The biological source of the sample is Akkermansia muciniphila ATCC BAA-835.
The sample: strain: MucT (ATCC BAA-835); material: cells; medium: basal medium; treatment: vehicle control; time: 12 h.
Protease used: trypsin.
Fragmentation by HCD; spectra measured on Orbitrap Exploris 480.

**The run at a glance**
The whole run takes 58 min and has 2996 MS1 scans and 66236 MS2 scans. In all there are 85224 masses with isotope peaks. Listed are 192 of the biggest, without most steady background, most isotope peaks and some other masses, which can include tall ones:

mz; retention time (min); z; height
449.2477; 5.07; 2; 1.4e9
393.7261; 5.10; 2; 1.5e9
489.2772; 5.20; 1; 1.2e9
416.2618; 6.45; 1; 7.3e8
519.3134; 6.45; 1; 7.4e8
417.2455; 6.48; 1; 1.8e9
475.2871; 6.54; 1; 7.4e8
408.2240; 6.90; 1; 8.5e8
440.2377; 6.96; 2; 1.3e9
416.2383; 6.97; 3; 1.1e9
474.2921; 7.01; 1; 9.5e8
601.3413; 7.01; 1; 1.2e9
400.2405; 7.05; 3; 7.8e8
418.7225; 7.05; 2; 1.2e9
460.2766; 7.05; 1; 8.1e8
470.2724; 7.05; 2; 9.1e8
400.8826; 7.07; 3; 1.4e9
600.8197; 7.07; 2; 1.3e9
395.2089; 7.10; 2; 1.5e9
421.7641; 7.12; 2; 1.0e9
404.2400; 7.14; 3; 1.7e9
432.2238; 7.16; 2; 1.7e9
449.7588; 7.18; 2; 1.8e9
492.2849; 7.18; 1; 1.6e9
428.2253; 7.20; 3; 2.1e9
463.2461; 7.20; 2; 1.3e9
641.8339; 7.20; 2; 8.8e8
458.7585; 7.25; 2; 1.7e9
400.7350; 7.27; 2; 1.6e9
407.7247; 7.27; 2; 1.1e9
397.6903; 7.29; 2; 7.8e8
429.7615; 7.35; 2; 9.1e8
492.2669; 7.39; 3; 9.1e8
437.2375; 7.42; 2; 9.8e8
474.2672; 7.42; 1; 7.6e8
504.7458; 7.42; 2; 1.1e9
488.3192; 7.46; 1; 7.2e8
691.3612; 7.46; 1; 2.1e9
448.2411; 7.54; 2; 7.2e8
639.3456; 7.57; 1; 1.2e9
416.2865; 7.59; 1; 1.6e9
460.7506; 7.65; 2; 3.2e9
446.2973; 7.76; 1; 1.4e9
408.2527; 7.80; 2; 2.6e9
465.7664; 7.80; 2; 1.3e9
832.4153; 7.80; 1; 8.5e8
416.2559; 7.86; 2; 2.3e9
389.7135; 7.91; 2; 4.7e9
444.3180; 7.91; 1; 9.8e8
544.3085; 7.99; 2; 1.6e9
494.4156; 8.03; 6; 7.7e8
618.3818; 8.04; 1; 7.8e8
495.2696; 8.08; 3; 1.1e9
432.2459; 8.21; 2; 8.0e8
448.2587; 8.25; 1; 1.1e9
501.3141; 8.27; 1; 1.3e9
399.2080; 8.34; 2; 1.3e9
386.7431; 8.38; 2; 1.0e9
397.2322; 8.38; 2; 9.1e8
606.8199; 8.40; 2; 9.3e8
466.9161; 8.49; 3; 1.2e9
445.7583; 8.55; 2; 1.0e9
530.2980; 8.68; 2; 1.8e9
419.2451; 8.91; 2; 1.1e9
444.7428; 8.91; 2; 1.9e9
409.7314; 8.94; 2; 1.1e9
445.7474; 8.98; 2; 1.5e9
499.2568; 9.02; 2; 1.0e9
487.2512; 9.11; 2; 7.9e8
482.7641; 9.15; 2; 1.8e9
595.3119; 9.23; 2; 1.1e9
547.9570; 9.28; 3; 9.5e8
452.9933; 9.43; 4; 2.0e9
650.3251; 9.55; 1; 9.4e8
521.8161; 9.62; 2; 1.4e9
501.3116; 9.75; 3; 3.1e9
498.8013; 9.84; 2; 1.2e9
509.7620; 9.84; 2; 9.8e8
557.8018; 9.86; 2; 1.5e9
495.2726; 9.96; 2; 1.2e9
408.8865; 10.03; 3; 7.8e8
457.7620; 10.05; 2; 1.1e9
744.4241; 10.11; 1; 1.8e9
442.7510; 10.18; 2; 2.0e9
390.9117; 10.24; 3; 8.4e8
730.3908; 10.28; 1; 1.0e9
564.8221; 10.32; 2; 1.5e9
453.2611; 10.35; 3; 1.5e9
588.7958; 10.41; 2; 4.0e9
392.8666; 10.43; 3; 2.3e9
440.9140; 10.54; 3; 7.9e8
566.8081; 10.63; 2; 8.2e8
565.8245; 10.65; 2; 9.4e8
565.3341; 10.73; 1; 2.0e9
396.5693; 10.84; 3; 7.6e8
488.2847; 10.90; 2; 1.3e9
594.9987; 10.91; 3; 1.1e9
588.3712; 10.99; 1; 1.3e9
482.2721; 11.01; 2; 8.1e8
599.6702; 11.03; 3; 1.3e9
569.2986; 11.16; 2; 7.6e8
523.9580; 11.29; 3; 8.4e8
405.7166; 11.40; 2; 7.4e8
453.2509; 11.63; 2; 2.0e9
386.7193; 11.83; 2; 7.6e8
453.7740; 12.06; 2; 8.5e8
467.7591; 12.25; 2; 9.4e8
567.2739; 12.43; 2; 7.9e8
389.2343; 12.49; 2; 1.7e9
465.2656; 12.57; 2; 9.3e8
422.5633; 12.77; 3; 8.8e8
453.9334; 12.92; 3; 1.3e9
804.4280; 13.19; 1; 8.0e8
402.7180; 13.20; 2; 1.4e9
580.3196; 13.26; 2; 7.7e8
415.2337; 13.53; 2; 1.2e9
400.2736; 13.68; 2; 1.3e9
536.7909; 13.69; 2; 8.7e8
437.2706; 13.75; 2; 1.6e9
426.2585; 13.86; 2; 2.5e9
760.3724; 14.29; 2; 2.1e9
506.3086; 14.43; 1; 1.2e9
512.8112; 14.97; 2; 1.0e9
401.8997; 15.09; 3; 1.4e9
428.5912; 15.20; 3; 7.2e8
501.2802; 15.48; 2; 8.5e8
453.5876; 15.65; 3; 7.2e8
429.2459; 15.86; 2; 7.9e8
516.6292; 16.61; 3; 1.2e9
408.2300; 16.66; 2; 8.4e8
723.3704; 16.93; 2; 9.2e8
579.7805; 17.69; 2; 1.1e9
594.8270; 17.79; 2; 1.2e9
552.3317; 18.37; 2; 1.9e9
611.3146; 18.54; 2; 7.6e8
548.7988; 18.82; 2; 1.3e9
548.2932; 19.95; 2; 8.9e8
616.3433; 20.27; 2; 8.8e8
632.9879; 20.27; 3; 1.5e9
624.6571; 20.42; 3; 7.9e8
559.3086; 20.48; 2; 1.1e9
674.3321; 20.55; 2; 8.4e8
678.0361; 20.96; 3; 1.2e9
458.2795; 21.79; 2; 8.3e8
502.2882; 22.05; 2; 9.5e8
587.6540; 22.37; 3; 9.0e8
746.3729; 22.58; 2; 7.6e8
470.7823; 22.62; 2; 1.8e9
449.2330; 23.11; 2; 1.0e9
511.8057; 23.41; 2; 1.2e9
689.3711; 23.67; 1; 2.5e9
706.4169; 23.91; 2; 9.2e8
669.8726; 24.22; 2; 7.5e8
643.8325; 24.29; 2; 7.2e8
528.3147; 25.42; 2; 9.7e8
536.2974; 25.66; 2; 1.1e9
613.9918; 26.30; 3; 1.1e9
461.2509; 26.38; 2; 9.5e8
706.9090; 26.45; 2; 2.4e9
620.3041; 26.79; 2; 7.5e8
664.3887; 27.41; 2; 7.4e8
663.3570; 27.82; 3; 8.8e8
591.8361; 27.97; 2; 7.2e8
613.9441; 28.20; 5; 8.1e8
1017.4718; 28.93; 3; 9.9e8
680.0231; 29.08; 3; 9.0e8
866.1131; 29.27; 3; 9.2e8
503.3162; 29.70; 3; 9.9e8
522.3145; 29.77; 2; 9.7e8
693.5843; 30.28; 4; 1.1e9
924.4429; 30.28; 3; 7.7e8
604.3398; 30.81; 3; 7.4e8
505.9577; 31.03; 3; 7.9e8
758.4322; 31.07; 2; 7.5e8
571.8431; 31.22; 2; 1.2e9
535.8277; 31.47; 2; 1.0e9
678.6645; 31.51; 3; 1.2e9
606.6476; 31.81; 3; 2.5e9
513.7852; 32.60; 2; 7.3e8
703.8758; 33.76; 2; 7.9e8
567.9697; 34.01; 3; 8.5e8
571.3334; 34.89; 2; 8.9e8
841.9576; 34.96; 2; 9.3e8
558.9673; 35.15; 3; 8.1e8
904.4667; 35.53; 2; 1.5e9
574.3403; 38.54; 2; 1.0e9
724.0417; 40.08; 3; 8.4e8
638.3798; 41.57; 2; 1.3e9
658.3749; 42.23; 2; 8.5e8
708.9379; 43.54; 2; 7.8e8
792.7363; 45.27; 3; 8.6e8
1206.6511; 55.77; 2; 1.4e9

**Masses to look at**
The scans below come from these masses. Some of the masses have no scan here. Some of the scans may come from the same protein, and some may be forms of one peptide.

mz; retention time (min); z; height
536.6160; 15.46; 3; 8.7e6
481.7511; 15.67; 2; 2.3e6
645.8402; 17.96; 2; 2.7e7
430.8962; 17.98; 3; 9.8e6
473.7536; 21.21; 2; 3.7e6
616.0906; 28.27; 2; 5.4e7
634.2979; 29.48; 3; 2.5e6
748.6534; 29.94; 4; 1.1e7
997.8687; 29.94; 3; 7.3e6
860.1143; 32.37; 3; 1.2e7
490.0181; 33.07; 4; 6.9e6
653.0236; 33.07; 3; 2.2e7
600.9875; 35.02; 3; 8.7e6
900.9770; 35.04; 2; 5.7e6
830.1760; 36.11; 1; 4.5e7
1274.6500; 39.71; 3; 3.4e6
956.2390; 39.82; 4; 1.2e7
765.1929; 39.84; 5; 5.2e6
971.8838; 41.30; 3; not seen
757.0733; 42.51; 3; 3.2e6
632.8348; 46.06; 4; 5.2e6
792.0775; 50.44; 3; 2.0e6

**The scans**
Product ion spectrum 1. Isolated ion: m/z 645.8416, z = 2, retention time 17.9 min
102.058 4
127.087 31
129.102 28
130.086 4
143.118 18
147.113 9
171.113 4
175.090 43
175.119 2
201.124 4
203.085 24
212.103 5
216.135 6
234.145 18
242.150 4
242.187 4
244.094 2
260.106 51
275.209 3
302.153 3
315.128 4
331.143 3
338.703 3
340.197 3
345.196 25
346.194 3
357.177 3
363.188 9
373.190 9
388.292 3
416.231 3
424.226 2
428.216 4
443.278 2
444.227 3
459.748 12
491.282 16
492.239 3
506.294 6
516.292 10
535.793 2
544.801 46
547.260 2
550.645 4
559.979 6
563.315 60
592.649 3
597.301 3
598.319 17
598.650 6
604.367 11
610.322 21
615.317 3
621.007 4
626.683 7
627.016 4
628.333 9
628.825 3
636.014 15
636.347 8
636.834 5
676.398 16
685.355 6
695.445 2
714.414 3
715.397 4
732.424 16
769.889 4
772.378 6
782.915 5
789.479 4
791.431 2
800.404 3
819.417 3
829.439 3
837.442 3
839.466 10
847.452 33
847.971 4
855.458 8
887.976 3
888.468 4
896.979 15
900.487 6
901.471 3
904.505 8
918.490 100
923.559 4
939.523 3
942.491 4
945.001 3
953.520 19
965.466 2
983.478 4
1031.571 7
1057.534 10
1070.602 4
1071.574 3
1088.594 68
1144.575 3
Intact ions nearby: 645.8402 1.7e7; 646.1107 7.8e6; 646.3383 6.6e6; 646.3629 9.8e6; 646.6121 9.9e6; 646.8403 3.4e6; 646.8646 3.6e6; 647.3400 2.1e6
Labelled peaks: y1 +K (147.113), y2 +S (234.145), y3 +E (363.188), y4 +K (491.282), y5 +L (604.367), y6 +Q (732.424), y7 +D (847.452), y7(2+) (424.226), y8 +A (918.490), y8(2+) (459.748), y9 +I (1031.571), y9(2+) (516.292), y10 +G (1088.594), y10(2+) (544.801), y11(2+) +M (610.322), b2 +AM (203.085), b3 +G (260.106), b4 +I (373.190), b5 +A (444.227), b8 +DQL (800.404), b10 +KE (1057.534), b11 +S (1144.575), y1-H2O (129.102), y1-NH3 (130.086), y2-H2O (216.135), y6-H2O (714.414), y6-NH3 (715.397), y7-H2O (829.439), y8-NH3 (901.471), y10-NH3 (1071.574), y10-H2O(2+) (535.793), a2 (175.090), a4 (345.196), a5 (416.231), precursor-H2O(2+) (636.834), int GI-CO (143.118), int GI (171.113), int QL (242.150), int LK (242.187), int DQ (244.094), int MGI (302.153), int ADQ (315.128), int DQL (357.177), int IADQ (428.216)
Best match: AMGIADQLKESK
Match confidence: secure
From: Signal recognition particle-docking protein FtsY (Amuc_0425, B2UNF1)

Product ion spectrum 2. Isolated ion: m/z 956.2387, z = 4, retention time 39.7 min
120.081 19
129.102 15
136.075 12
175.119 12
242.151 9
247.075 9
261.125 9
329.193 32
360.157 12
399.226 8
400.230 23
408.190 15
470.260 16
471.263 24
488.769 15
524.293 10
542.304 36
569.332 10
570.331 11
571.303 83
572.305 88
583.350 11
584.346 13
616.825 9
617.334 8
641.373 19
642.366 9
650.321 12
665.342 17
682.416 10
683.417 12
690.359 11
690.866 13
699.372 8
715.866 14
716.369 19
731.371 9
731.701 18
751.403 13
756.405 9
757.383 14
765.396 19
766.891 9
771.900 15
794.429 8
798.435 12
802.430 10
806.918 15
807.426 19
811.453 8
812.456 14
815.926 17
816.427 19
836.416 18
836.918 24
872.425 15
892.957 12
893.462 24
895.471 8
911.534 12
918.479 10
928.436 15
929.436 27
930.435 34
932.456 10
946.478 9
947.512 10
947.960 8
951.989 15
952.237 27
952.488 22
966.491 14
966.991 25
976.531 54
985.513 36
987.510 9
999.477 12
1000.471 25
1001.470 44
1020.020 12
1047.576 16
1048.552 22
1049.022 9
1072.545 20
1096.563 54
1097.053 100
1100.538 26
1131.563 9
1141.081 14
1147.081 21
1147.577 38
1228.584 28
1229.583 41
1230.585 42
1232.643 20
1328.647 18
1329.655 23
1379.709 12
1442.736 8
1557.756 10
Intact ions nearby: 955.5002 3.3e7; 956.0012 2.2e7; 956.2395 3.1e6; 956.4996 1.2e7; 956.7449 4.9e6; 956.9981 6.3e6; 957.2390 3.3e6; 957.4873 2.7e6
Labelled peaks: y1 +R (175.119), y3 +PG (329.193), y4 +A (400.230), y5 +A (471.263), y6 +A (542.304), y7 +V (641.373), y10 +PTH (976.531), y10(2+) (488.769), y11 +A (1047.576), y11(2+) (524.293), y13 +GQ (1232.643), y13(2+) (616.825), y14 +F (1379.709), y14(2+) (690.359), y15(2+) +Y (771.900), y16(2+) +E (836.416), y17(2+) +I (892.957), y18(2+) +F (966.491), y20(2+) +PY (1096.563), y20(3+) (731.371), y21(2+) +T (1147.081), y26(3+) (946.478), b2 +MD (247.075), b3 +L (360.157), b7 (872.425), b8 +I (985.513), b9 +S (1072.545), b11(2+) +KE (665.342), b12(2+) +T (715.866), b13(2+) +V (765.396), b14(2+) +T (815.926), b13-H2O(2+) (756.405), b14-H2O(2+) (806.918), b14-NH3(2+) (807.426), b19-H2O(2+) (1131.563), precursor-NH3(4+) (951.989), int TVTP (399.226), int PYF (408.190), int PYFIE (650.321), F immonium (120.081), Y immonium (136.075), y14(2+) M+1 (690.866), b12(2+) M+1 (716.369), y20(3+) M+1 (731.701), b14(2+) M+1 (816.427), y16(2+) M+1 (836.918), y17(2+) M+1 (893.462), precursor-NH3(4+) M+1 (952.237), precursor-NH3(4+) M+2 (952.488), y18(2+) M+1 (966.991), y21(2+) M+1 (1147.577)
Best match: MDLVQREISKETVTPYFIEYFGQAPTHVAAAPGR
Match confidence: secure
From: Galactokinase (Amuc_0969, B2UQR6)
Likely also present: ALGLDLVEVAGNADPPVCR (2+), giving b3 (242.151), b5 (470.260), y5 (571.303), b7 (682.416), b8 (811.453), y9 (928.436)

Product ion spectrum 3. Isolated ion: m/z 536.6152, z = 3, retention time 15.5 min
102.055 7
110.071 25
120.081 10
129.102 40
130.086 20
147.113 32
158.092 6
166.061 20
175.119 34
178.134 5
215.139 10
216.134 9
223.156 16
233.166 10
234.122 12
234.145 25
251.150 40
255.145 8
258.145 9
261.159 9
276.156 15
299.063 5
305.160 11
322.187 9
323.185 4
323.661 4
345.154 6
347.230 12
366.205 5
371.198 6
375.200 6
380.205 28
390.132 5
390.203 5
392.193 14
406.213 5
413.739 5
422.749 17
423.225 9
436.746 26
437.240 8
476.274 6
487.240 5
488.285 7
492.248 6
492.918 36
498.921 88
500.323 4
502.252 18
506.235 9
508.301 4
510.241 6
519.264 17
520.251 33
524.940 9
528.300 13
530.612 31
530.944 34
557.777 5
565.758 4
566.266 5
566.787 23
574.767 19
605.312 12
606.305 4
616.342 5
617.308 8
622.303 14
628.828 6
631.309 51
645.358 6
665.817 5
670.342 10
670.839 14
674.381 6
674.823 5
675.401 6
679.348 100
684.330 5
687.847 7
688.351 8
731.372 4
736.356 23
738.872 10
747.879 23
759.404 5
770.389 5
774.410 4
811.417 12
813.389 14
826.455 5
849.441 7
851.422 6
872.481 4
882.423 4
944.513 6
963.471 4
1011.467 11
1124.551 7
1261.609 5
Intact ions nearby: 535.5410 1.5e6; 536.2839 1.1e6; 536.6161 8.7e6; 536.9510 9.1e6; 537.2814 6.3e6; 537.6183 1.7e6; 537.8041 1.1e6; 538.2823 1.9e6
Labelled peaks: y1 +K (147.113), y2 +S (234.145), y3 +L (347.230), y4 +E (476.274), y5 +E (605.312), y6 +M (736.356), y7 +L (849.441), y8 +N (963.471), y10(2+) +RH (628.828), y11(2+) +T (679.348), y12(2+) +H (747.879), y12(3+) (498.921), b2 +LH (251.150), b4 +TR (508.301), b5 +H (645.358), b5(2+) (323.185), b6 +N (759.404), b6(2+) (380.205), b7 +L (872.481), b7(2+) (436.746), b9(2+) +ME (566.787), b10 +E (1261.609), b10(2+) (631.309), b11(2+) +L (687.847), b12(2+) +S (731.372), y1-H2O (129.102), y1-NH3 (130.086), y2-H2O (216.134), y11-H2O(2+) (670.342), y11-NH3(2+) (670.839), y12-H2O(2+) (738.872), b6-H2O(2+) (371.198), b9-H2O(2+) (557.777), b10-H2O(2+) (622.303), a2 (223.156), precursor-H2O(3+) (530.612), precursor-NH3(3+) (530.944), int MEE (390.132), E immonium (102.055), H immonium (110.071), b11(2+) M+1 (688.351)
Best match: LHTRHNLMEELSK
Match confidence: secure
From: Signal recognition particle-docking protein FtsY (Amuc_0425, B2UNF1)

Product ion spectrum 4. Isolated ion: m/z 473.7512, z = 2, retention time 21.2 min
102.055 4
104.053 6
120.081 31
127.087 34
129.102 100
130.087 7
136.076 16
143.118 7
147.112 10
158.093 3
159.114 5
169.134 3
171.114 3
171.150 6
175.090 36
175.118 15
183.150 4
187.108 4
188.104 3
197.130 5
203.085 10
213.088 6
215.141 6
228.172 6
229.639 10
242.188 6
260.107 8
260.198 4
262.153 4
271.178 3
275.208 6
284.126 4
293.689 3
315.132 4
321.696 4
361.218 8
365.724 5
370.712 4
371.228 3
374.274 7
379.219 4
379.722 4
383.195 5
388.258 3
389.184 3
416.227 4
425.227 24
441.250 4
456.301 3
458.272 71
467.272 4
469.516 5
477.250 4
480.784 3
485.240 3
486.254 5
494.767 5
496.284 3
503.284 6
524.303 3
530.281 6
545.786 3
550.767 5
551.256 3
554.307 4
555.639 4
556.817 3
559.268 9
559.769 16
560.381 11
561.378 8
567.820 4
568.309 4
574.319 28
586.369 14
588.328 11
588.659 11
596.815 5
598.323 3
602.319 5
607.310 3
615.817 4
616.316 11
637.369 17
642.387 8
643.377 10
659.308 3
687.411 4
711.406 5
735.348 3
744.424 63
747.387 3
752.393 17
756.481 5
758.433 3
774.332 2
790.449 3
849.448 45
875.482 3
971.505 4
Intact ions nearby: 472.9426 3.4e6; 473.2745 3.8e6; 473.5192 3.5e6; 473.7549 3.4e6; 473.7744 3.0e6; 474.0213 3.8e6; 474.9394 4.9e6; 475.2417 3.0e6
Compared with scan 1, the neutral mass is about 344.18 Da lighter. The peaks in common include scan 1's b2, b3 and y1. Moved by the same mass: scan 1's y7 to 503.284 (y4 here), y8 to 574.319 (y5 here), y10 to 744.424 (y7 here).
Labelled peaks: y1 +K (147.112), y2 +L (260.198), y3 +Q (388.258), y4 +D (503.284), y5 +A (574.319), y6 +I (687.411), y7 +G (744.424), y8 +M (875.482), b2 +AM (203.085), b3 +G (260.107), y1-H2O (129.102), y1-NH3 (130.087), y2-H2O (242.188), y3-NH3 (371.228), y4-NH3 (486.254), a2 (175.090), int ADQ (315.132), M immonium (104.053)
Best match: AMGIADQLK
Match confidence: probable
From: Signal recognition particle-docking protein FtsY (Amuc_0425, B2UNF1)

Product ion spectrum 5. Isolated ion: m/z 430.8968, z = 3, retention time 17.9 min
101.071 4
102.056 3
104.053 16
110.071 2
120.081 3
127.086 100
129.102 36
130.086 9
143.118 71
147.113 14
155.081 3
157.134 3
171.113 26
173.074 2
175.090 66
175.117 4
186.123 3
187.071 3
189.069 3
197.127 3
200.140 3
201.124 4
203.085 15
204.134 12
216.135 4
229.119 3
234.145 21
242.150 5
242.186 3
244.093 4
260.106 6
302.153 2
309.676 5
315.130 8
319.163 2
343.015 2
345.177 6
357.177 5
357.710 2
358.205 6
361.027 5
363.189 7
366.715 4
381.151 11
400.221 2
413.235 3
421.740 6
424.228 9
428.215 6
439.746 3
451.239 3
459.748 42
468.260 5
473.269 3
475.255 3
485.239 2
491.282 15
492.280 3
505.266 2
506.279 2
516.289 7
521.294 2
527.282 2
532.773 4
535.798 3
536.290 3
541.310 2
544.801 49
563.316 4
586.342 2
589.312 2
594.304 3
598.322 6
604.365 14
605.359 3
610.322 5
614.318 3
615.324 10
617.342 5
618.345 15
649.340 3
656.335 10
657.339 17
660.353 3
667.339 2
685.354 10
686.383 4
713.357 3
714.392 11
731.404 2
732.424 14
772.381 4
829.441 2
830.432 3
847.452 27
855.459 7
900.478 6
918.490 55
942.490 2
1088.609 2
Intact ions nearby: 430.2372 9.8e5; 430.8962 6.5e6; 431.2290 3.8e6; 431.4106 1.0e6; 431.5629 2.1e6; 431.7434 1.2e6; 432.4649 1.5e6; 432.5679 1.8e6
Same neutral mass as scan 1, at another charge and at about the same time. Shared peaks include scan 1's y6, y7, y7(2+), y8, y8(2+), y9(2+), y10(2+) and y11(2+).
Labelled peaks: y1 +K (147.113), y2 +S (234.145), y3 +E (363.189), y4 +K (491.282), y5 +L (604.365), y6 +Q (732.424), y6(2+) (366.715), y7 +D (847.452), y7(2+) (424.228), y8 +A (918.490), y8(2+) (459.748), y9(2+) +I (516.289), y10(2+) +G (544.801), y11(2+) +M (610.322), b2 +AM (203.085), b3 +G (260.106), y1-H2O (129.102), y1-NH3 (130.086), y2-H2O (216.135), y3-H2O (345.177), y4-H2O (473.269), y6-H2O(2+) (357.710), y6-NH3(2+) (358.205), y7-H2O (829.441), y7-NH3 (830.432), y8-H2O (900.478), y8-NH3(2+) (451.239), y10-H2O(2+) (535.798), y10-NH3(2+) (536.290), a2 (175.090), int GI-CO (143.118), int GI (171.113), int AD (187.071), int MG (189.069), int QL (242.150), int LK (242.186), int DQ (244.093), int MGI (302.153), int ADQ (315.130), int DQL (357.177), int IADQ (428.215), Q immonium (101.071), E immonium (102.056), M immonium (104.053)
Best match: AMGIADQLKESK
Match confidence: secure
From: Signal recognition particle-docking protein FtsY (Amuc_0425, B2UNF1)

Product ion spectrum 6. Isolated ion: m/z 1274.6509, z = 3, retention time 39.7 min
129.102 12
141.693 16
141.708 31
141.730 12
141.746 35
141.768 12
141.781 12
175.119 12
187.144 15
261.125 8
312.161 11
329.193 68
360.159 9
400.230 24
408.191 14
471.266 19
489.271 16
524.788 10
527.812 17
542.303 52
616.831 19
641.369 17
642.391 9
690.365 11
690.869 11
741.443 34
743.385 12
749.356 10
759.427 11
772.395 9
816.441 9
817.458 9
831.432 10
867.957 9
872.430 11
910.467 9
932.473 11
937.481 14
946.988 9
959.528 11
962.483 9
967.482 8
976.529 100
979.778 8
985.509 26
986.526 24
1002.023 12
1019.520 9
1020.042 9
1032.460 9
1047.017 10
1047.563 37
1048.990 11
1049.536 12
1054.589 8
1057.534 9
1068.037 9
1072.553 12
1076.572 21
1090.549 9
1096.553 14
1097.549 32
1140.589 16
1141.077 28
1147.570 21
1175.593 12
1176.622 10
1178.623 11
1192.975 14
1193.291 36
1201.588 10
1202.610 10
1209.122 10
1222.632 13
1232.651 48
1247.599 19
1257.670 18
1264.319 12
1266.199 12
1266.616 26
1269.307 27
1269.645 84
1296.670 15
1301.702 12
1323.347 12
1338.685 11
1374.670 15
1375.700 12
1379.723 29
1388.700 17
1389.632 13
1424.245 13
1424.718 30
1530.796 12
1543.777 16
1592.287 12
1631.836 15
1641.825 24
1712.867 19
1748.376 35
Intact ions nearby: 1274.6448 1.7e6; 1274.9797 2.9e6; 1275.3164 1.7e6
Same neutral mass as scan 2, in a different charge state and at about the same time. Shared peaks include that scan's y7, y10, y11, y13, y13(2+), y14, y14(2+) and y20(2+).
Labelled peaks: y1 +R (175.119), y3 +PG (329.193), y4 +A (400.230), y5 +A (471.266), y6 +A (542.303), y7 +V (641.369), y10 +PTH (976.529), y11 +A (1047.563), y13 +GQ (1232.651), y13(2+) (616.831), y14 +F (1379.723), y14(2+) (690.365), y20(2+) (1096.553), y25(2+) (1375.700), b3 +MDL (360.159), b6 +VQR (743.385), b7 +E (872.430), b8 +I (985.509), b9 +S (1072.553), b17(2+) (1019.520), b19(2+) +IE (1140.589), y3-NH3 (312.161), b16-NH3(2+) (937.481), b28-H2O(2+) (1631.836), int PYF (408.191), y14(2+) M+1 (690.869)
Best match: MDLVQREISKETVTPYFIEYFGQAPTHVAAAPGR
Match confidence: secure
From: Galactokinase (Amuc_0969, B2UQR6)

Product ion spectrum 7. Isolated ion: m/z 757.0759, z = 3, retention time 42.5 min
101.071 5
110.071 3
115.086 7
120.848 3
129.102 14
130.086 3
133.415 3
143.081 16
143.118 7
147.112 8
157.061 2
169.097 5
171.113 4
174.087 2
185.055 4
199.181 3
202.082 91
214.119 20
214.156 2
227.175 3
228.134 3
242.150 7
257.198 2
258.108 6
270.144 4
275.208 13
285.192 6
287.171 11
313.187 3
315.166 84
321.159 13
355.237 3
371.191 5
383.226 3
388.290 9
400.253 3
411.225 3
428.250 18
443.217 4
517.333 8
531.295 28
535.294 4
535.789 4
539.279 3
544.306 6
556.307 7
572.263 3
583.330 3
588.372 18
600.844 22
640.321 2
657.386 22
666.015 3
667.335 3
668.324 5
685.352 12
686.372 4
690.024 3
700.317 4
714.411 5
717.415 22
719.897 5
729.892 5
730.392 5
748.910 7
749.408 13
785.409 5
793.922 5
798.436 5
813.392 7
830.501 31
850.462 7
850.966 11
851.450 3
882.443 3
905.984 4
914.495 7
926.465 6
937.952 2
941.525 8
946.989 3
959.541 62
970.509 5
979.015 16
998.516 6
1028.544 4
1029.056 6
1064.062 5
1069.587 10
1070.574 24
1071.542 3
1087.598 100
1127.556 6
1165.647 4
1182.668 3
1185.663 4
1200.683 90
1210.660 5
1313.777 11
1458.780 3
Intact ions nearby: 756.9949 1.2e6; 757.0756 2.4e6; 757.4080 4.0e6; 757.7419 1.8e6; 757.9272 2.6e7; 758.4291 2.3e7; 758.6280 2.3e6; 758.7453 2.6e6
Labelled peaks: y1 +K (147.112), y2 +C[+71.0371] (321.159), y4 +PI (531.295), y10 (1185.663), y11(2+) +W (686.372), y12 +S (1458.780), y12(2+) (729.892), y13(2+) +Q (793.922), y14(2+) +L (850.462), y15(2+) +Q (914.495), y16(2+) +E (979.015), y17(2+) +V (1028.544), y18(2+) +A (1064.062), b2 +AA (143.081), b3 +A (214.119), b4 +V (313.187), y1-H2O (129.102), y1-NH3 (130.086), y13-NH3(2+) (785.409), y15-NH3(2+) (905.984), y16-NH3(2+) (970.509), a2 (115.086), a4 (285.192), Q immonium (101.071), y12(2+) M+1 (730.392), y14(2+) M+1 (850.966)
Best match: AAAVEQLQSWADKLNIPIC[+71.0371]K
Match confidence: probable
From: Signal recognition particle-docking protein FtsY (Amuc_0425, B2UNF1)

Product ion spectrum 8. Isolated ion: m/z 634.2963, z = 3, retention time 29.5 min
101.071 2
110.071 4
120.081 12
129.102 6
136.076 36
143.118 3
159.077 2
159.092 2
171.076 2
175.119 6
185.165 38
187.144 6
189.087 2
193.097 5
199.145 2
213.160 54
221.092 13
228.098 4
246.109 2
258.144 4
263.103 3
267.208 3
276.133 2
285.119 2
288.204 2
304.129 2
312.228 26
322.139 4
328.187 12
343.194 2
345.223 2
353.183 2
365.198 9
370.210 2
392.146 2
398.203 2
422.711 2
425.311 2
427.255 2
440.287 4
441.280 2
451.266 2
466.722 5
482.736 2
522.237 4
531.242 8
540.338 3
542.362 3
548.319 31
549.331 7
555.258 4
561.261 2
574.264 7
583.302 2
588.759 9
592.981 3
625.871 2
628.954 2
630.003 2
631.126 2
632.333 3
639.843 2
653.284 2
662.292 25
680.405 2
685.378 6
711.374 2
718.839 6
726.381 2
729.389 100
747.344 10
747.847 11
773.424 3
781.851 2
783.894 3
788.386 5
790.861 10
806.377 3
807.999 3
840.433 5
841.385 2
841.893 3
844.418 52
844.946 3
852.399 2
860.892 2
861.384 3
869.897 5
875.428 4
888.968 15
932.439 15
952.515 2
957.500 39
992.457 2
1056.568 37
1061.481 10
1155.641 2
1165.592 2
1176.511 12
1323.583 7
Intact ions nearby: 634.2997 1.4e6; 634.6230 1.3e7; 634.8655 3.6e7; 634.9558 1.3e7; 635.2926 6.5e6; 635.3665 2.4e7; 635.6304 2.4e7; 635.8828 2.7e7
Labelled peaks: nothing assigned
Best match: unidentified
Several fragments fit a peptide of similar m/z: LVVLDPSAEGLR (2+), giving y1 (175.119), b2 (213.160), y2 (288.204), b3 (312.228), y3 (345.223), b4 (425.311), b5 (540.338), y6 (632.333), y7 (729.389), y8 (844.418), y9 (957.500), y10 (1056.568), y11 (1155.641)

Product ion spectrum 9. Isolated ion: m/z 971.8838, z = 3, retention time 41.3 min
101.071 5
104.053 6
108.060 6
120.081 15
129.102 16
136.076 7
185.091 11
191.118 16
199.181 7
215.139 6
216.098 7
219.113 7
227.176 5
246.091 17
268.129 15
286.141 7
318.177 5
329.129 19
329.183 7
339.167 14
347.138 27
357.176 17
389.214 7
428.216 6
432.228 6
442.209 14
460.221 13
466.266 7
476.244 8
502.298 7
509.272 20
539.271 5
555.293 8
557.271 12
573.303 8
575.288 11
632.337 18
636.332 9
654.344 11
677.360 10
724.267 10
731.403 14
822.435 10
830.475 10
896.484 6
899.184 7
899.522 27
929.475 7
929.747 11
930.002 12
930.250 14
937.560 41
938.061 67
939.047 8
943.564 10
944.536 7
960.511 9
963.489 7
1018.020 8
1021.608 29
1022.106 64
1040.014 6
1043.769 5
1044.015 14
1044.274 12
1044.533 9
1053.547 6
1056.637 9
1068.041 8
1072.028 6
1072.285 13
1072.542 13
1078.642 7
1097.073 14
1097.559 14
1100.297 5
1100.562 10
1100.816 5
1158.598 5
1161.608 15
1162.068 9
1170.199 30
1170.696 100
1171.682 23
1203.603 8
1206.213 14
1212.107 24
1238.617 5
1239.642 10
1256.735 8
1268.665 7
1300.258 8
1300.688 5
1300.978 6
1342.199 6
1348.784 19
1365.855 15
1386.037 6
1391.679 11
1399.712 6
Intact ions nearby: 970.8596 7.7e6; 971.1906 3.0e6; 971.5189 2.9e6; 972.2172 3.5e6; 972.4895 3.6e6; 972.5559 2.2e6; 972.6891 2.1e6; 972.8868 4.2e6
Labelled peaks: y5 (476.244), y7 +GV (632.337), y8 +V (731.403), y9 +V (830.475), y10 +L (943.564), y11 +I (1056.637), y14 +PLV (1365.855), y19(2+) (937.560), y21(2+) +PA (1021.608), y24(2+) +PSL (1170.199), y28(3+) (899.184), b2 +AF (219.113), b6 (575.288), y1-H2O (129.102), b6-H2O (557.271), a2 (191.118), F immonium (120.081), y19(2+) M+1 (938.061), y21(2+) M+1 (1022.106)
Best match: AFPSTAPSLPAPPEGKPLVILVVGVNGTGK
Match confidence: probable
From: Signal recognition particle-docking protein FtsY (Amuc_0425, B2UNF1)

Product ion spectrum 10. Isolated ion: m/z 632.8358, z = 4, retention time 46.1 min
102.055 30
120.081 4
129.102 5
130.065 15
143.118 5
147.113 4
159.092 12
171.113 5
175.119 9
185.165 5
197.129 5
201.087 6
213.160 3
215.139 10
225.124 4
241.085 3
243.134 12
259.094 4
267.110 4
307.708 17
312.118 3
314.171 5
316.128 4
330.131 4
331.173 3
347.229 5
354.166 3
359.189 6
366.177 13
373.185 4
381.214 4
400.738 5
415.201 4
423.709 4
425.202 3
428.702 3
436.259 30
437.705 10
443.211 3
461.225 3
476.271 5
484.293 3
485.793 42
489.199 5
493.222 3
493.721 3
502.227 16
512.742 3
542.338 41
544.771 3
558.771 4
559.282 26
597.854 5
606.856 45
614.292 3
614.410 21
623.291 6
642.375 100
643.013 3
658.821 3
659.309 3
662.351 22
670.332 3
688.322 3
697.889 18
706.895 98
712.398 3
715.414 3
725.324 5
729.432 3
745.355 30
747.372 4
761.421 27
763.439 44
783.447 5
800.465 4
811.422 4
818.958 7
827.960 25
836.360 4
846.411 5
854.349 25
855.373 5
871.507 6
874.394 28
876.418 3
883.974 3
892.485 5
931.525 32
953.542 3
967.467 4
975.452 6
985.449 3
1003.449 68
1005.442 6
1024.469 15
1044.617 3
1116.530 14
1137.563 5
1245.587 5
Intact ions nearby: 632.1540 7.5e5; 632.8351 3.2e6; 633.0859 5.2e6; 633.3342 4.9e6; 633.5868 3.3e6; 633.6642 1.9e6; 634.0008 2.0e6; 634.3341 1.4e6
Labelled peaks: y1 +R (175.119), y5 (614.410), y5(2+) (307.708), y6 +D (729.432), y7(2+) +A (400.738), y8 +A (871.507), y8(2+) (436.259), y9(2+) +V (485.793), y10(2+) +L (542.338), y11(2+) +E (606.856), y12(2+) +A (642.375), y13(2+) +E (706.895), y14(2+) +L (763.439), y15(2+) +E (827.960), y16(2+) +E (892.485), b3 +SSR (331.173), b5 +ID (559.282), b6 +W (745.355), b6(2+) (373.185), b7(2+) +E (437.705), b8 +E (1003.449), b8(2+) (502.227), b9 +L (1116.530), b9(2+) (558.771), b10(2+) +E (623.291), y7-NH3 (783.447), y11-H2O(2+) (597.854), y13-H2O(2+) (697.889), y15-H2O(2+) (818.958), y16-NH3(2+) (883.974), b7-H2O(2+) (428.702), b8-H2O(2+) (493.222), a8 (975.452), int VA-CO (143.118), int VA (171.113), int LV-CO (185.165), int EA (201.087), int LV (213.160), int EL-CO (215.139), int EL-H2O (225.124), int EL (243.134), int EE (259.094), int EAE-H2O (312.118), int LEA (314.171), int WE (316.128), int EAE (330.131), int ELEA (443.211), E immonium (102.055), W immonium (159.092), b8-H2O(2+) M+1 (493.721)
Best match: SSRIDWEELEAELVAADIGIRR
Match confidence: secure
From: Signal recognition particle-docking protein FtsY (Amuc_0425, B2UNF1)
Likely also present: EHVPFDEIGIVWESIK (3+), giving y1 (147.113), b2 (267.110), y3 (347.229), b3 (366.177), y4 (476.271), y5 (662.351), b6 (725.324), y6 (761.421), y8 (931.525), b9 (1024.469), b10 (1137.563)

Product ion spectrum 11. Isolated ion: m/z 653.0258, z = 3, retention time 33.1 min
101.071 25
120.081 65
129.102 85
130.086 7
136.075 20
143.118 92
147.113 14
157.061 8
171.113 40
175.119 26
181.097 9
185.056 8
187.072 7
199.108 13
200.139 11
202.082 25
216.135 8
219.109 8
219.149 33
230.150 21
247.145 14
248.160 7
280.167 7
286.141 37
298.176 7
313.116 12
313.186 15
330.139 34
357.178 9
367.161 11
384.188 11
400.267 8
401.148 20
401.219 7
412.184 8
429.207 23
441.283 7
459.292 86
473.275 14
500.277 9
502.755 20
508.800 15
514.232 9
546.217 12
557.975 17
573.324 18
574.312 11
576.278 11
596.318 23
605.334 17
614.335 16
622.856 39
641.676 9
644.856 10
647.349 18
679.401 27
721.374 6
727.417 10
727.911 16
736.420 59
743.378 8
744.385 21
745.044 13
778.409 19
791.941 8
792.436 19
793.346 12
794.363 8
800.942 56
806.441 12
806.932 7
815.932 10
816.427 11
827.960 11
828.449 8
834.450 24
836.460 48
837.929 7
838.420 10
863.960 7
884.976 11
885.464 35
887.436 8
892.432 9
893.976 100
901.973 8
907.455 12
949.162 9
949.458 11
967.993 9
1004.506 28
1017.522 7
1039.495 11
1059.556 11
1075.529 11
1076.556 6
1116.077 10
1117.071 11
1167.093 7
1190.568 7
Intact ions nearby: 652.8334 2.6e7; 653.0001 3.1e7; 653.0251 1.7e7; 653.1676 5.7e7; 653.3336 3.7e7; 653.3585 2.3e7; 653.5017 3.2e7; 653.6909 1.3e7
Labelled peaks: y1 +R (175.119), y8(2+) (508.800), y9(2+) +E (573.324), y10(2+) +V (622.856), y11(2+) +L (679.401), y12(2+) +N (736.420), y13(2+) +E (800.942), y14(2+) +A (836.460), y14(3+) (557.975), y15(2+) +D (893.976), y15(3+) (596.318), b2 +GL (171.113), b3 +D (286.141), b4 +A (357.178), y12-H2O(2+) (727.417), y12-NH3(2+) (727.911), y13-H2O(2+) (791.941), y13-NH3(2+) (792.436), y15-H2O(2+) (884.976), y15-NH3(2+) (885.464), a2 (143.118), precursor-NH3(3+) (647.349)
Best match: GLDAENLVESTREVLRR
Match confidence: probable
From: Signal recognition particle-docking protein FtsY (Amuc_0425, B2UNF1)

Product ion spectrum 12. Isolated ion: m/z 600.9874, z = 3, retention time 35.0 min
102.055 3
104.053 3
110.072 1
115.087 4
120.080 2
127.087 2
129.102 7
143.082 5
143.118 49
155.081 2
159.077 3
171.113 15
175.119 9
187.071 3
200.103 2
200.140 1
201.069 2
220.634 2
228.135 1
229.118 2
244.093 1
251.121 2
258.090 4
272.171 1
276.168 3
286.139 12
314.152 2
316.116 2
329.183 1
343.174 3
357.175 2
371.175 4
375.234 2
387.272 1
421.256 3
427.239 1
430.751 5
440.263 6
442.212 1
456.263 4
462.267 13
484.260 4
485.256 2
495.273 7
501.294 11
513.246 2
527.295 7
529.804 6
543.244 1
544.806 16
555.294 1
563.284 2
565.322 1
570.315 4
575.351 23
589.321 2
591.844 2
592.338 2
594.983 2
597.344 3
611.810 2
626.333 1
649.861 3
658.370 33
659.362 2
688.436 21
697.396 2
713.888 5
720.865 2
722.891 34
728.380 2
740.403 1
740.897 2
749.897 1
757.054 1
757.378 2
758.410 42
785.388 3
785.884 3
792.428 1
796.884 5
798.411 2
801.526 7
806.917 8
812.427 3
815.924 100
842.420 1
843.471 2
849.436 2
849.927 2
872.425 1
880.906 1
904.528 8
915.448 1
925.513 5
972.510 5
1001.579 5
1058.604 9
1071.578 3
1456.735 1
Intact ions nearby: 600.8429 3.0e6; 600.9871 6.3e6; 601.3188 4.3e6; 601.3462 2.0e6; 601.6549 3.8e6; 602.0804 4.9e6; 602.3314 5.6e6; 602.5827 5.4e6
Compared with scan 11, the neutral mass is about 156.12 Da lighter. Recurring here: scan 11's b2, b3, b4 and y1. Shifted by that mass, divided by the ion's charge: that scan's y8(2+) to 430.751 (y7(2+) here), y9(2+) to 495.273 (y8(2+) here), y10(2+) to 544.806 (y9(2+) here), y12(2+) to 658.370 (y11(2+) here), y13(2+) to 722.891 (y12(2+) here).
Labelled peaks: y1 +R (175.119), y3 +VL (387.272), y7(2+) (430.751), y8(2+) +E (495.273), y9(2+) +V (544.806), y11(2+) +NL (658.370), y12(2+) +E (722.891), y13(2+) +A (758.410), y14(2+) +D (815.924), b2 +GL (171.113), b3 +D (286.139), b4 +A (357.175), b14(2+) (757.378), y7-NH3 (843.471), y8-NH3 (972.510), y9-NH3 (1071.578), y10-H2O(2+) (592.338), y11-NH3(2+) (649.861), y12-H2O(2+) (713.888), y13-NH3(2+) (749.897), y14-H2O(2+) (806.917), a2 (143.118), a4 (329.183), precursor-H2O(3+) (594.983), int DA-CO (159.077), int DA (187.071), int NL-CO (200.140), int NL (228.135), int LD (229.118), int EN (244.093), int DAE (316.116), E immonium (102.055)
Best match: GLDAENLVESTREVLR
Match confidence: secure
From: Signal recognition particle-docking protein FtsY (Amuc_0425, B2UNF1)
Likely also present: AAGPCLLLSVTR (2+), giving b2 (143.082), b3 (200.103), y2 (276.168), y3 (375.234), y4 (462.267), b6 (513.246), y5 (575.351), b7 (626.333), y6 (688.436), y8 (904.528), b10 (925.513), y9 (1001.579), y10 (1058.604)

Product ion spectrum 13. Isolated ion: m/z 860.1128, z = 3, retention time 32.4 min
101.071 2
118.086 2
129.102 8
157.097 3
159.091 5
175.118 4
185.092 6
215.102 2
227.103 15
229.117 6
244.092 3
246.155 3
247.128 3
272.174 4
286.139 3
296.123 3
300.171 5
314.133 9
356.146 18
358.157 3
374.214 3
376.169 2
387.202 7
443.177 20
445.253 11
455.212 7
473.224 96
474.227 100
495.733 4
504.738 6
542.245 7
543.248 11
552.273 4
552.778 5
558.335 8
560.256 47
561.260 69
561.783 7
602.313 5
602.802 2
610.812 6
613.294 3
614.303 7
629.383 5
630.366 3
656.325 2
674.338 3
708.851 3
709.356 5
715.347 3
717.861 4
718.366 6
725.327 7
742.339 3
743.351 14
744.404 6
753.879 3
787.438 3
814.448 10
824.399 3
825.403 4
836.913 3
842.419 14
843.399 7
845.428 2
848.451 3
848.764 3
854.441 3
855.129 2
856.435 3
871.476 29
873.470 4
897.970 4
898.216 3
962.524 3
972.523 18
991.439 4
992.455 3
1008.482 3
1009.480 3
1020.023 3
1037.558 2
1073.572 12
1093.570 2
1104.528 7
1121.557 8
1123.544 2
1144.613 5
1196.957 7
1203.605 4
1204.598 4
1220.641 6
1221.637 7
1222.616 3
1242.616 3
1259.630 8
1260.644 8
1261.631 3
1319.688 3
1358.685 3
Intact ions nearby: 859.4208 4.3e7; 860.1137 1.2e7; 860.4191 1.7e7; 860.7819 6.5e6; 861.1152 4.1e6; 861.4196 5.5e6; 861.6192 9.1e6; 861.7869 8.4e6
Labelled peaks: y1 +R (175.118), y2 +A (246.155), y3 +Q (374.214), y4 +A (445.253), y5 +L (558.335), y6 +A (629.383), y8 +AN (814.448), y9 +G (871.476), y10 +T (972.523), y11 +T (1073.572), y12 +A (1144.613), y13 +D (1259.630), y14 +V (1358.685), b2 +QD (244.092), b10 (1008.482), b10(2+) (504.738), b11 +L (1121.557), b12 +V (1220.641), b12(2+) (610.812), b13 +V (1319.688), b14(2+) +D (717.861), b17(2+) +ATT (854.441), y13-NH3 (1242.616), b10-NH3 (991.439), b10-H2O(2+) (495.733), b11-NH3 (1104.528), b11-H2O(2+) (552.273), b11-NH3(2+) (552.778), b12-NH3 (1203.605), b12-NH3(2+) (602.313), b14-H2O(2+) (708.851), b14-NH3(2+) (709.356), b17-H2O(2+) (845.428), a1 (101.071), int VDA (286.139), b10 M+1 (1009.480), b12-NH3 M+1 (1204.598), b12 M+1 (1221.637), y13 M+1 (1260.644)
Best match: QDASAPHSTLLVVDATTGANALAQAR
Match confidence: secure
From: Signal recognition particle-docking protein FtsY (Amuc_0425, B2UNF1)

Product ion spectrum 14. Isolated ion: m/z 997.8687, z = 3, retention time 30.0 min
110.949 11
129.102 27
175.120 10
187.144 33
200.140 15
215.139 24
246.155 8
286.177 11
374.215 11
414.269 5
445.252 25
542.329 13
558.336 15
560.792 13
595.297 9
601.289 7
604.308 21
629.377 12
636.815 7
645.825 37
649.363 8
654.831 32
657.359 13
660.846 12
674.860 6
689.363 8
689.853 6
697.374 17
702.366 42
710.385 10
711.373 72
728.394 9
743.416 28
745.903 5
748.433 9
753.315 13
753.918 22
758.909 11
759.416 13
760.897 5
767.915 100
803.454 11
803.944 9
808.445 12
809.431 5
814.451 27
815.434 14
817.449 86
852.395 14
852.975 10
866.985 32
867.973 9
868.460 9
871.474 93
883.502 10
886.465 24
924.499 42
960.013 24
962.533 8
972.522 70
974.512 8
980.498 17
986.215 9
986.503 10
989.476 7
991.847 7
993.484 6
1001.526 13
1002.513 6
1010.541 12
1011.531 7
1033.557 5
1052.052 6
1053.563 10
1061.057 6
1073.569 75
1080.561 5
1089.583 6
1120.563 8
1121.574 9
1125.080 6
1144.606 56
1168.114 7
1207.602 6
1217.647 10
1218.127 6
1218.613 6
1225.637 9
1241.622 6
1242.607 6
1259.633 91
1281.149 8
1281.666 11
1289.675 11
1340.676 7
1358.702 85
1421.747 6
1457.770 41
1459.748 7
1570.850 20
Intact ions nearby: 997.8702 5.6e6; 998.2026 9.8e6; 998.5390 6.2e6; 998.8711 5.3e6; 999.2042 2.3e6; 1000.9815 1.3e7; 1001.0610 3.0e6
Compared with scan 13, this peptide measures about 413.27 Da heavier. The peaks in common include scan 13's y6, y8, y9, y10, y11, y12, y13 and y14. Shifted by that mass, divided by the ion's charge: that scan's b2 to 657.359 (b6 here), b10 to 1421.747 (b14 here), b10(2+) to 711.373 (b14(2+) here), b12(2+) to 817.449 (b16(2+) here), b14(2+) to 924.499 (b18(2+) here).
Labelled peaks: y1 +R (175.120), y2 +A (246.155), y3 +Q (374.215), y4 +A (445.252), y5 +L (558.336), y6 +A (629.377), y7 +N (743.416), y8 +A (814.451), y9 +G (871.474), y10 +T (972.522), y11 +T (1073.569), y12 +A (1144.606), y13 +D (1259.633), y14 +V (1358.702), y15 +V (1457.770), y16 +L (1570.850), y21(2+) (1053.563), y24(2+) +ASA (1168.114), y25(2+) +D (1225.637), y26(2+) +Q (1289.675), b2 +TL (215.139), b3 +A (286.177), b4 +K (414.269), b5 +Q (542.329), b6 +D (657.359), b7 +A (728.394), b8 +S (815.434), b9 +A (886.465), b11 +PH (1120.563), b11(2+) (560.792), b12 +S (1207.602), b12(2+) (604.308), b13(2+) +T (654.831), b14 +L (1421.747), b14(2+) (711.373), b15(2+) +L (767.915), b16(2+) +V (817.449), b17(2+) +V (866.985), b18(2+) +D (924.499), b19(2+) +A (960.013), b20(2+) +T (1010.541), b21(2+) +T (1061.057), b22(2+) +G (1089.583), b23(2+) +A (1125.080), b25(2+) +NA (1217.647), y13-H2O (1241.622), y13-NH3 (1242.607), y14-H2O (1340.676), y26-NH3(2+) (1281.149), b7-H2O (710.385), b9-H2O (868.460), b12-H2O(2+) (595.297), b13-H2O(2+) (645.825), b14-H2O(2+) (702.366), b15-H2O(2+) (758.909), b16-H2O(2+) (808.445), b20-H2O(2+) (1001.526), b21-H2O(2+) (1052.052), b22-H2O(2+) (1080.561), a2 (187.144), int AK (200.140), int PHSTLL (649.363), b15-H2O(2+) M+1 (759.416), b11 M+1 (1121.574)
Best match: TLAKQDASAPHSTLLVVDATTGANALAQAR
Match confidence: secure
From: Signal recognition particle-docking protein FtsY (Amuc_0425, B2UNF1)

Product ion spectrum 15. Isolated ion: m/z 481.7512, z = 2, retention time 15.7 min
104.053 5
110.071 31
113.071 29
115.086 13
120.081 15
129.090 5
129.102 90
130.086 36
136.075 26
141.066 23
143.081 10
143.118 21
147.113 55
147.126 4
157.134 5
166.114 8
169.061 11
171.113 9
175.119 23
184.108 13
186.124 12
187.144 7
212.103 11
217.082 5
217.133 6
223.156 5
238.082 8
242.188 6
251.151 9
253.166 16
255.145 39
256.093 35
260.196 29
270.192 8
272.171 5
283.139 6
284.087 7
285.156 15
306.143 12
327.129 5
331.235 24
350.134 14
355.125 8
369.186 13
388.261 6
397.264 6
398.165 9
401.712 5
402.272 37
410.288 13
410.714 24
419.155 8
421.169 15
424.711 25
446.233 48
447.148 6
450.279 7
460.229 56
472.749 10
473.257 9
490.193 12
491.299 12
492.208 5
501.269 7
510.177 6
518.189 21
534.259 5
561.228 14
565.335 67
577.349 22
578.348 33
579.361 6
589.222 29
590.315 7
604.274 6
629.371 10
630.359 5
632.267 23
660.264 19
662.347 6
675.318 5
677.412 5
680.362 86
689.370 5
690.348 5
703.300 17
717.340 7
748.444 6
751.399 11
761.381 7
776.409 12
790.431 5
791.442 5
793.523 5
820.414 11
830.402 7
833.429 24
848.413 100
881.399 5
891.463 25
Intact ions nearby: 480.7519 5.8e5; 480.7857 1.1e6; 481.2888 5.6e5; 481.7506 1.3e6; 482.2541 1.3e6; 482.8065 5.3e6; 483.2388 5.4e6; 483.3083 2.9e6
Compared with scan 4, this peptide measures about 16.00 Da heavier. The peaks in common include scan 4's y1, y2 and y3. Shifted by that mass: that scan's y8 to 891.463.
Labelled peaks: y1 +K (147.113), y2 +L (260.196), y3 +Q (388.261), y8 (891.463), y8(2+) (446.233), b5 (460.229), b7 +DQ (703.300), y1-H2O (129.102), y1-NH3 (130.086), y2-H2O (242.188), b3-CH4SO (212.103), precursor-H2O(2+) (472.749), M immonium (104.053)
Best match: AM[+15.9949]GIADQLK
Match confidence: probable
From: Signal recognition particle-docking protein FtsY (Amuc_0425, B2UNF1)

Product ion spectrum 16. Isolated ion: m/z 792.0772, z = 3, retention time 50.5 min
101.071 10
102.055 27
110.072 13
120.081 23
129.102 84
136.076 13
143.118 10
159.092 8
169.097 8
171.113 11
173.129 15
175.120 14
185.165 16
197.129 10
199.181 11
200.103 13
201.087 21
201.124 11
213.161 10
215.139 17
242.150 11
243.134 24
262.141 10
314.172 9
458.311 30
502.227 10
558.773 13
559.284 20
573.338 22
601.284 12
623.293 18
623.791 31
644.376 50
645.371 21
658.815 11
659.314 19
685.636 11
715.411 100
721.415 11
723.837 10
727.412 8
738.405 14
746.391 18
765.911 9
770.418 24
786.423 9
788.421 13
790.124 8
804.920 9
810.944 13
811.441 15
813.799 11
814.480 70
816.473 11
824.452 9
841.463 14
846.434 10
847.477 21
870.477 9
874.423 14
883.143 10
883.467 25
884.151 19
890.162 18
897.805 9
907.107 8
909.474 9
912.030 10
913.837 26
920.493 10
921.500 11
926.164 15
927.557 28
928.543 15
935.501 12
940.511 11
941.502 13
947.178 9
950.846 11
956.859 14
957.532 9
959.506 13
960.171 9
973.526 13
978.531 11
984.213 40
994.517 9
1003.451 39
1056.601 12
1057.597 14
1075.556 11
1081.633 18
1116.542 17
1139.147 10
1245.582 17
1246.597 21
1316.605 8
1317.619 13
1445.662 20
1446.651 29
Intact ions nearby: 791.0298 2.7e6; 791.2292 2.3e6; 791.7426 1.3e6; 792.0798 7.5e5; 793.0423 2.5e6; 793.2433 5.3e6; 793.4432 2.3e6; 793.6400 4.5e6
Labelled peaks: y1 +R (175.120), y4 +IGI (458.311), y5 +D (573.338), y6 +A (644.376), y7 +A (715.411), y8 +V (814.480), y9 +L (927.557), y10 +E (1056.601), b5 (559.284), b8 +WEE (1003.451), b8(2+) (502.227), b9 +L (1116.542), b9(2+) (558.773), b10 +E (1245.582), b10(2+) (623.293), b11 +A (1316.605), b11(2+) (658.815), b12 +E (1445.662), y6-NH3(2+) (314.172), int VAA (242.150), E immonium (102.055), W immonium (159.092), b10(2+) M+1 (623.791), b11(2+) M+1 (659.314), y10 M+1 (1057.597), b11 M+1 (1317.619)
Best match: SSRIDWEELEAELVAADIGIR selected as M+2
Match confidence: secure
From: Signal recognition particle-docking protein FtsY (Amuc_0425, B2UNF1)

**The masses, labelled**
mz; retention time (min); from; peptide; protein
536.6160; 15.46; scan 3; LHTRHNLMEELSK; Signal recognition particle-docking protein FtsY (B2UNF1)
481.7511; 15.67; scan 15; AM[+15.9949]GIADQLK; Signal recognition particle-docking protein FtsY (B2UNF1)
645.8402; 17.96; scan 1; AMGIADQLKESK; Signal recognition particle-docking protein FtsY (B2UNF1)
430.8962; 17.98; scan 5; AMGIADQLKESK; Signal recognition particle-docking protein FtsY (B2UNF1)
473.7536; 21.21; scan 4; AMGIADQLK; Signal recognition particle-docking protein FtsY (B2UNF1)
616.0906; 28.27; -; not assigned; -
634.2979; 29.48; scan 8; not assigned; -
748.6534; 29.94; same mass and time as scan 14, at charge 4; TLAKQDASAPHSTLLVVDATTGANALAQAR; Signal recognition particle-docking protein FtsY (B2UNF1)
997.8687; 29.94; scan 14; TLAKQDASAPHSTLLVVDATTGANALAQAR; Signal recognition particle-docking protein FtsY (B2UNF1)
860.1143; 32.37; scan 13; QDASAPHSTLLVVDATTGANALAQAR; Signal recognition particle-docking protein FtsY (B2UNF1)
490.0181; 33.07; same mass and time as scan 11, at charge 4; GLDAENLVESTREVLRR; Signal recognition particle-docking protein FtsY (B2UNF1)
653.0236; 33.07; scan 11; GLDAENLVESTREVLRR; Signal recognition particle-docking protein FtsY (B2UNF1)
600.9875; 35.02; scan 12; GLDAENLVESTREVLR; Signal recognition particle-docking protein FtsY (B2UNF1)
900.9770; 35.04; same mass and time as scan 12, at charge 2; GLDAENLVESTREVLR; Signal recognition particle-docking protein FtsY (B2UNF1)
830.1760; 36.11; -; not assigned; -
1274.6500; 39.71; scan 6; MDLVQREISKETVTPYFIEYFGQAPTHVAAAPGR; Galactokinase (B2UQR6)
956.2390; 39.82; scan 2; MDLVQREISKETVTPYFIEYFGQAPTHVAAAPGR; Galactokinase (B2UQR6)
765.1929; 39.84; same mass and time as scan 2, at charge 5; MDLVQREISKETVTPYFIEYFGQAPTHVAAAPGR; Galactokinase (B2UQR6)
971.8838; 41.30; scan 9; AFPSTAPSLPAPPEGKPLVILVVGVNGTGK; Signal recognition particle-docking protein FtsY (B2UNF1)
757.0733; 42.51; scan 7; AAAVEQLQSWADKLNIPIC[+71.0371]K; Signal recognition particle-docking protein FtsY (B2UNF1)
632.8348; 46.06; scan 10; SSRIDWEELEAELVAADIGIRR; Signal recognition particle-docking protein FtsY (B2UNF1)
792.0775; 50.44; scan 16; SSRIDWEELEAELVAADIGIR selected as M+2; Signal recognition particle-docking protein FtsY (B2UNF1)

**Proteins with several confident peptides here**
- Scans 1, 3, 4, 5, 7, 9, 10, 11, 12, 13, 14, 15 and 16: 11 peptides of Signal recognition particle-docking protein FtsY (Amuc_0425, B2UNF1). These scans cover residues 15-95, 123-142, 176-188 and 192-221 of its 282 residues.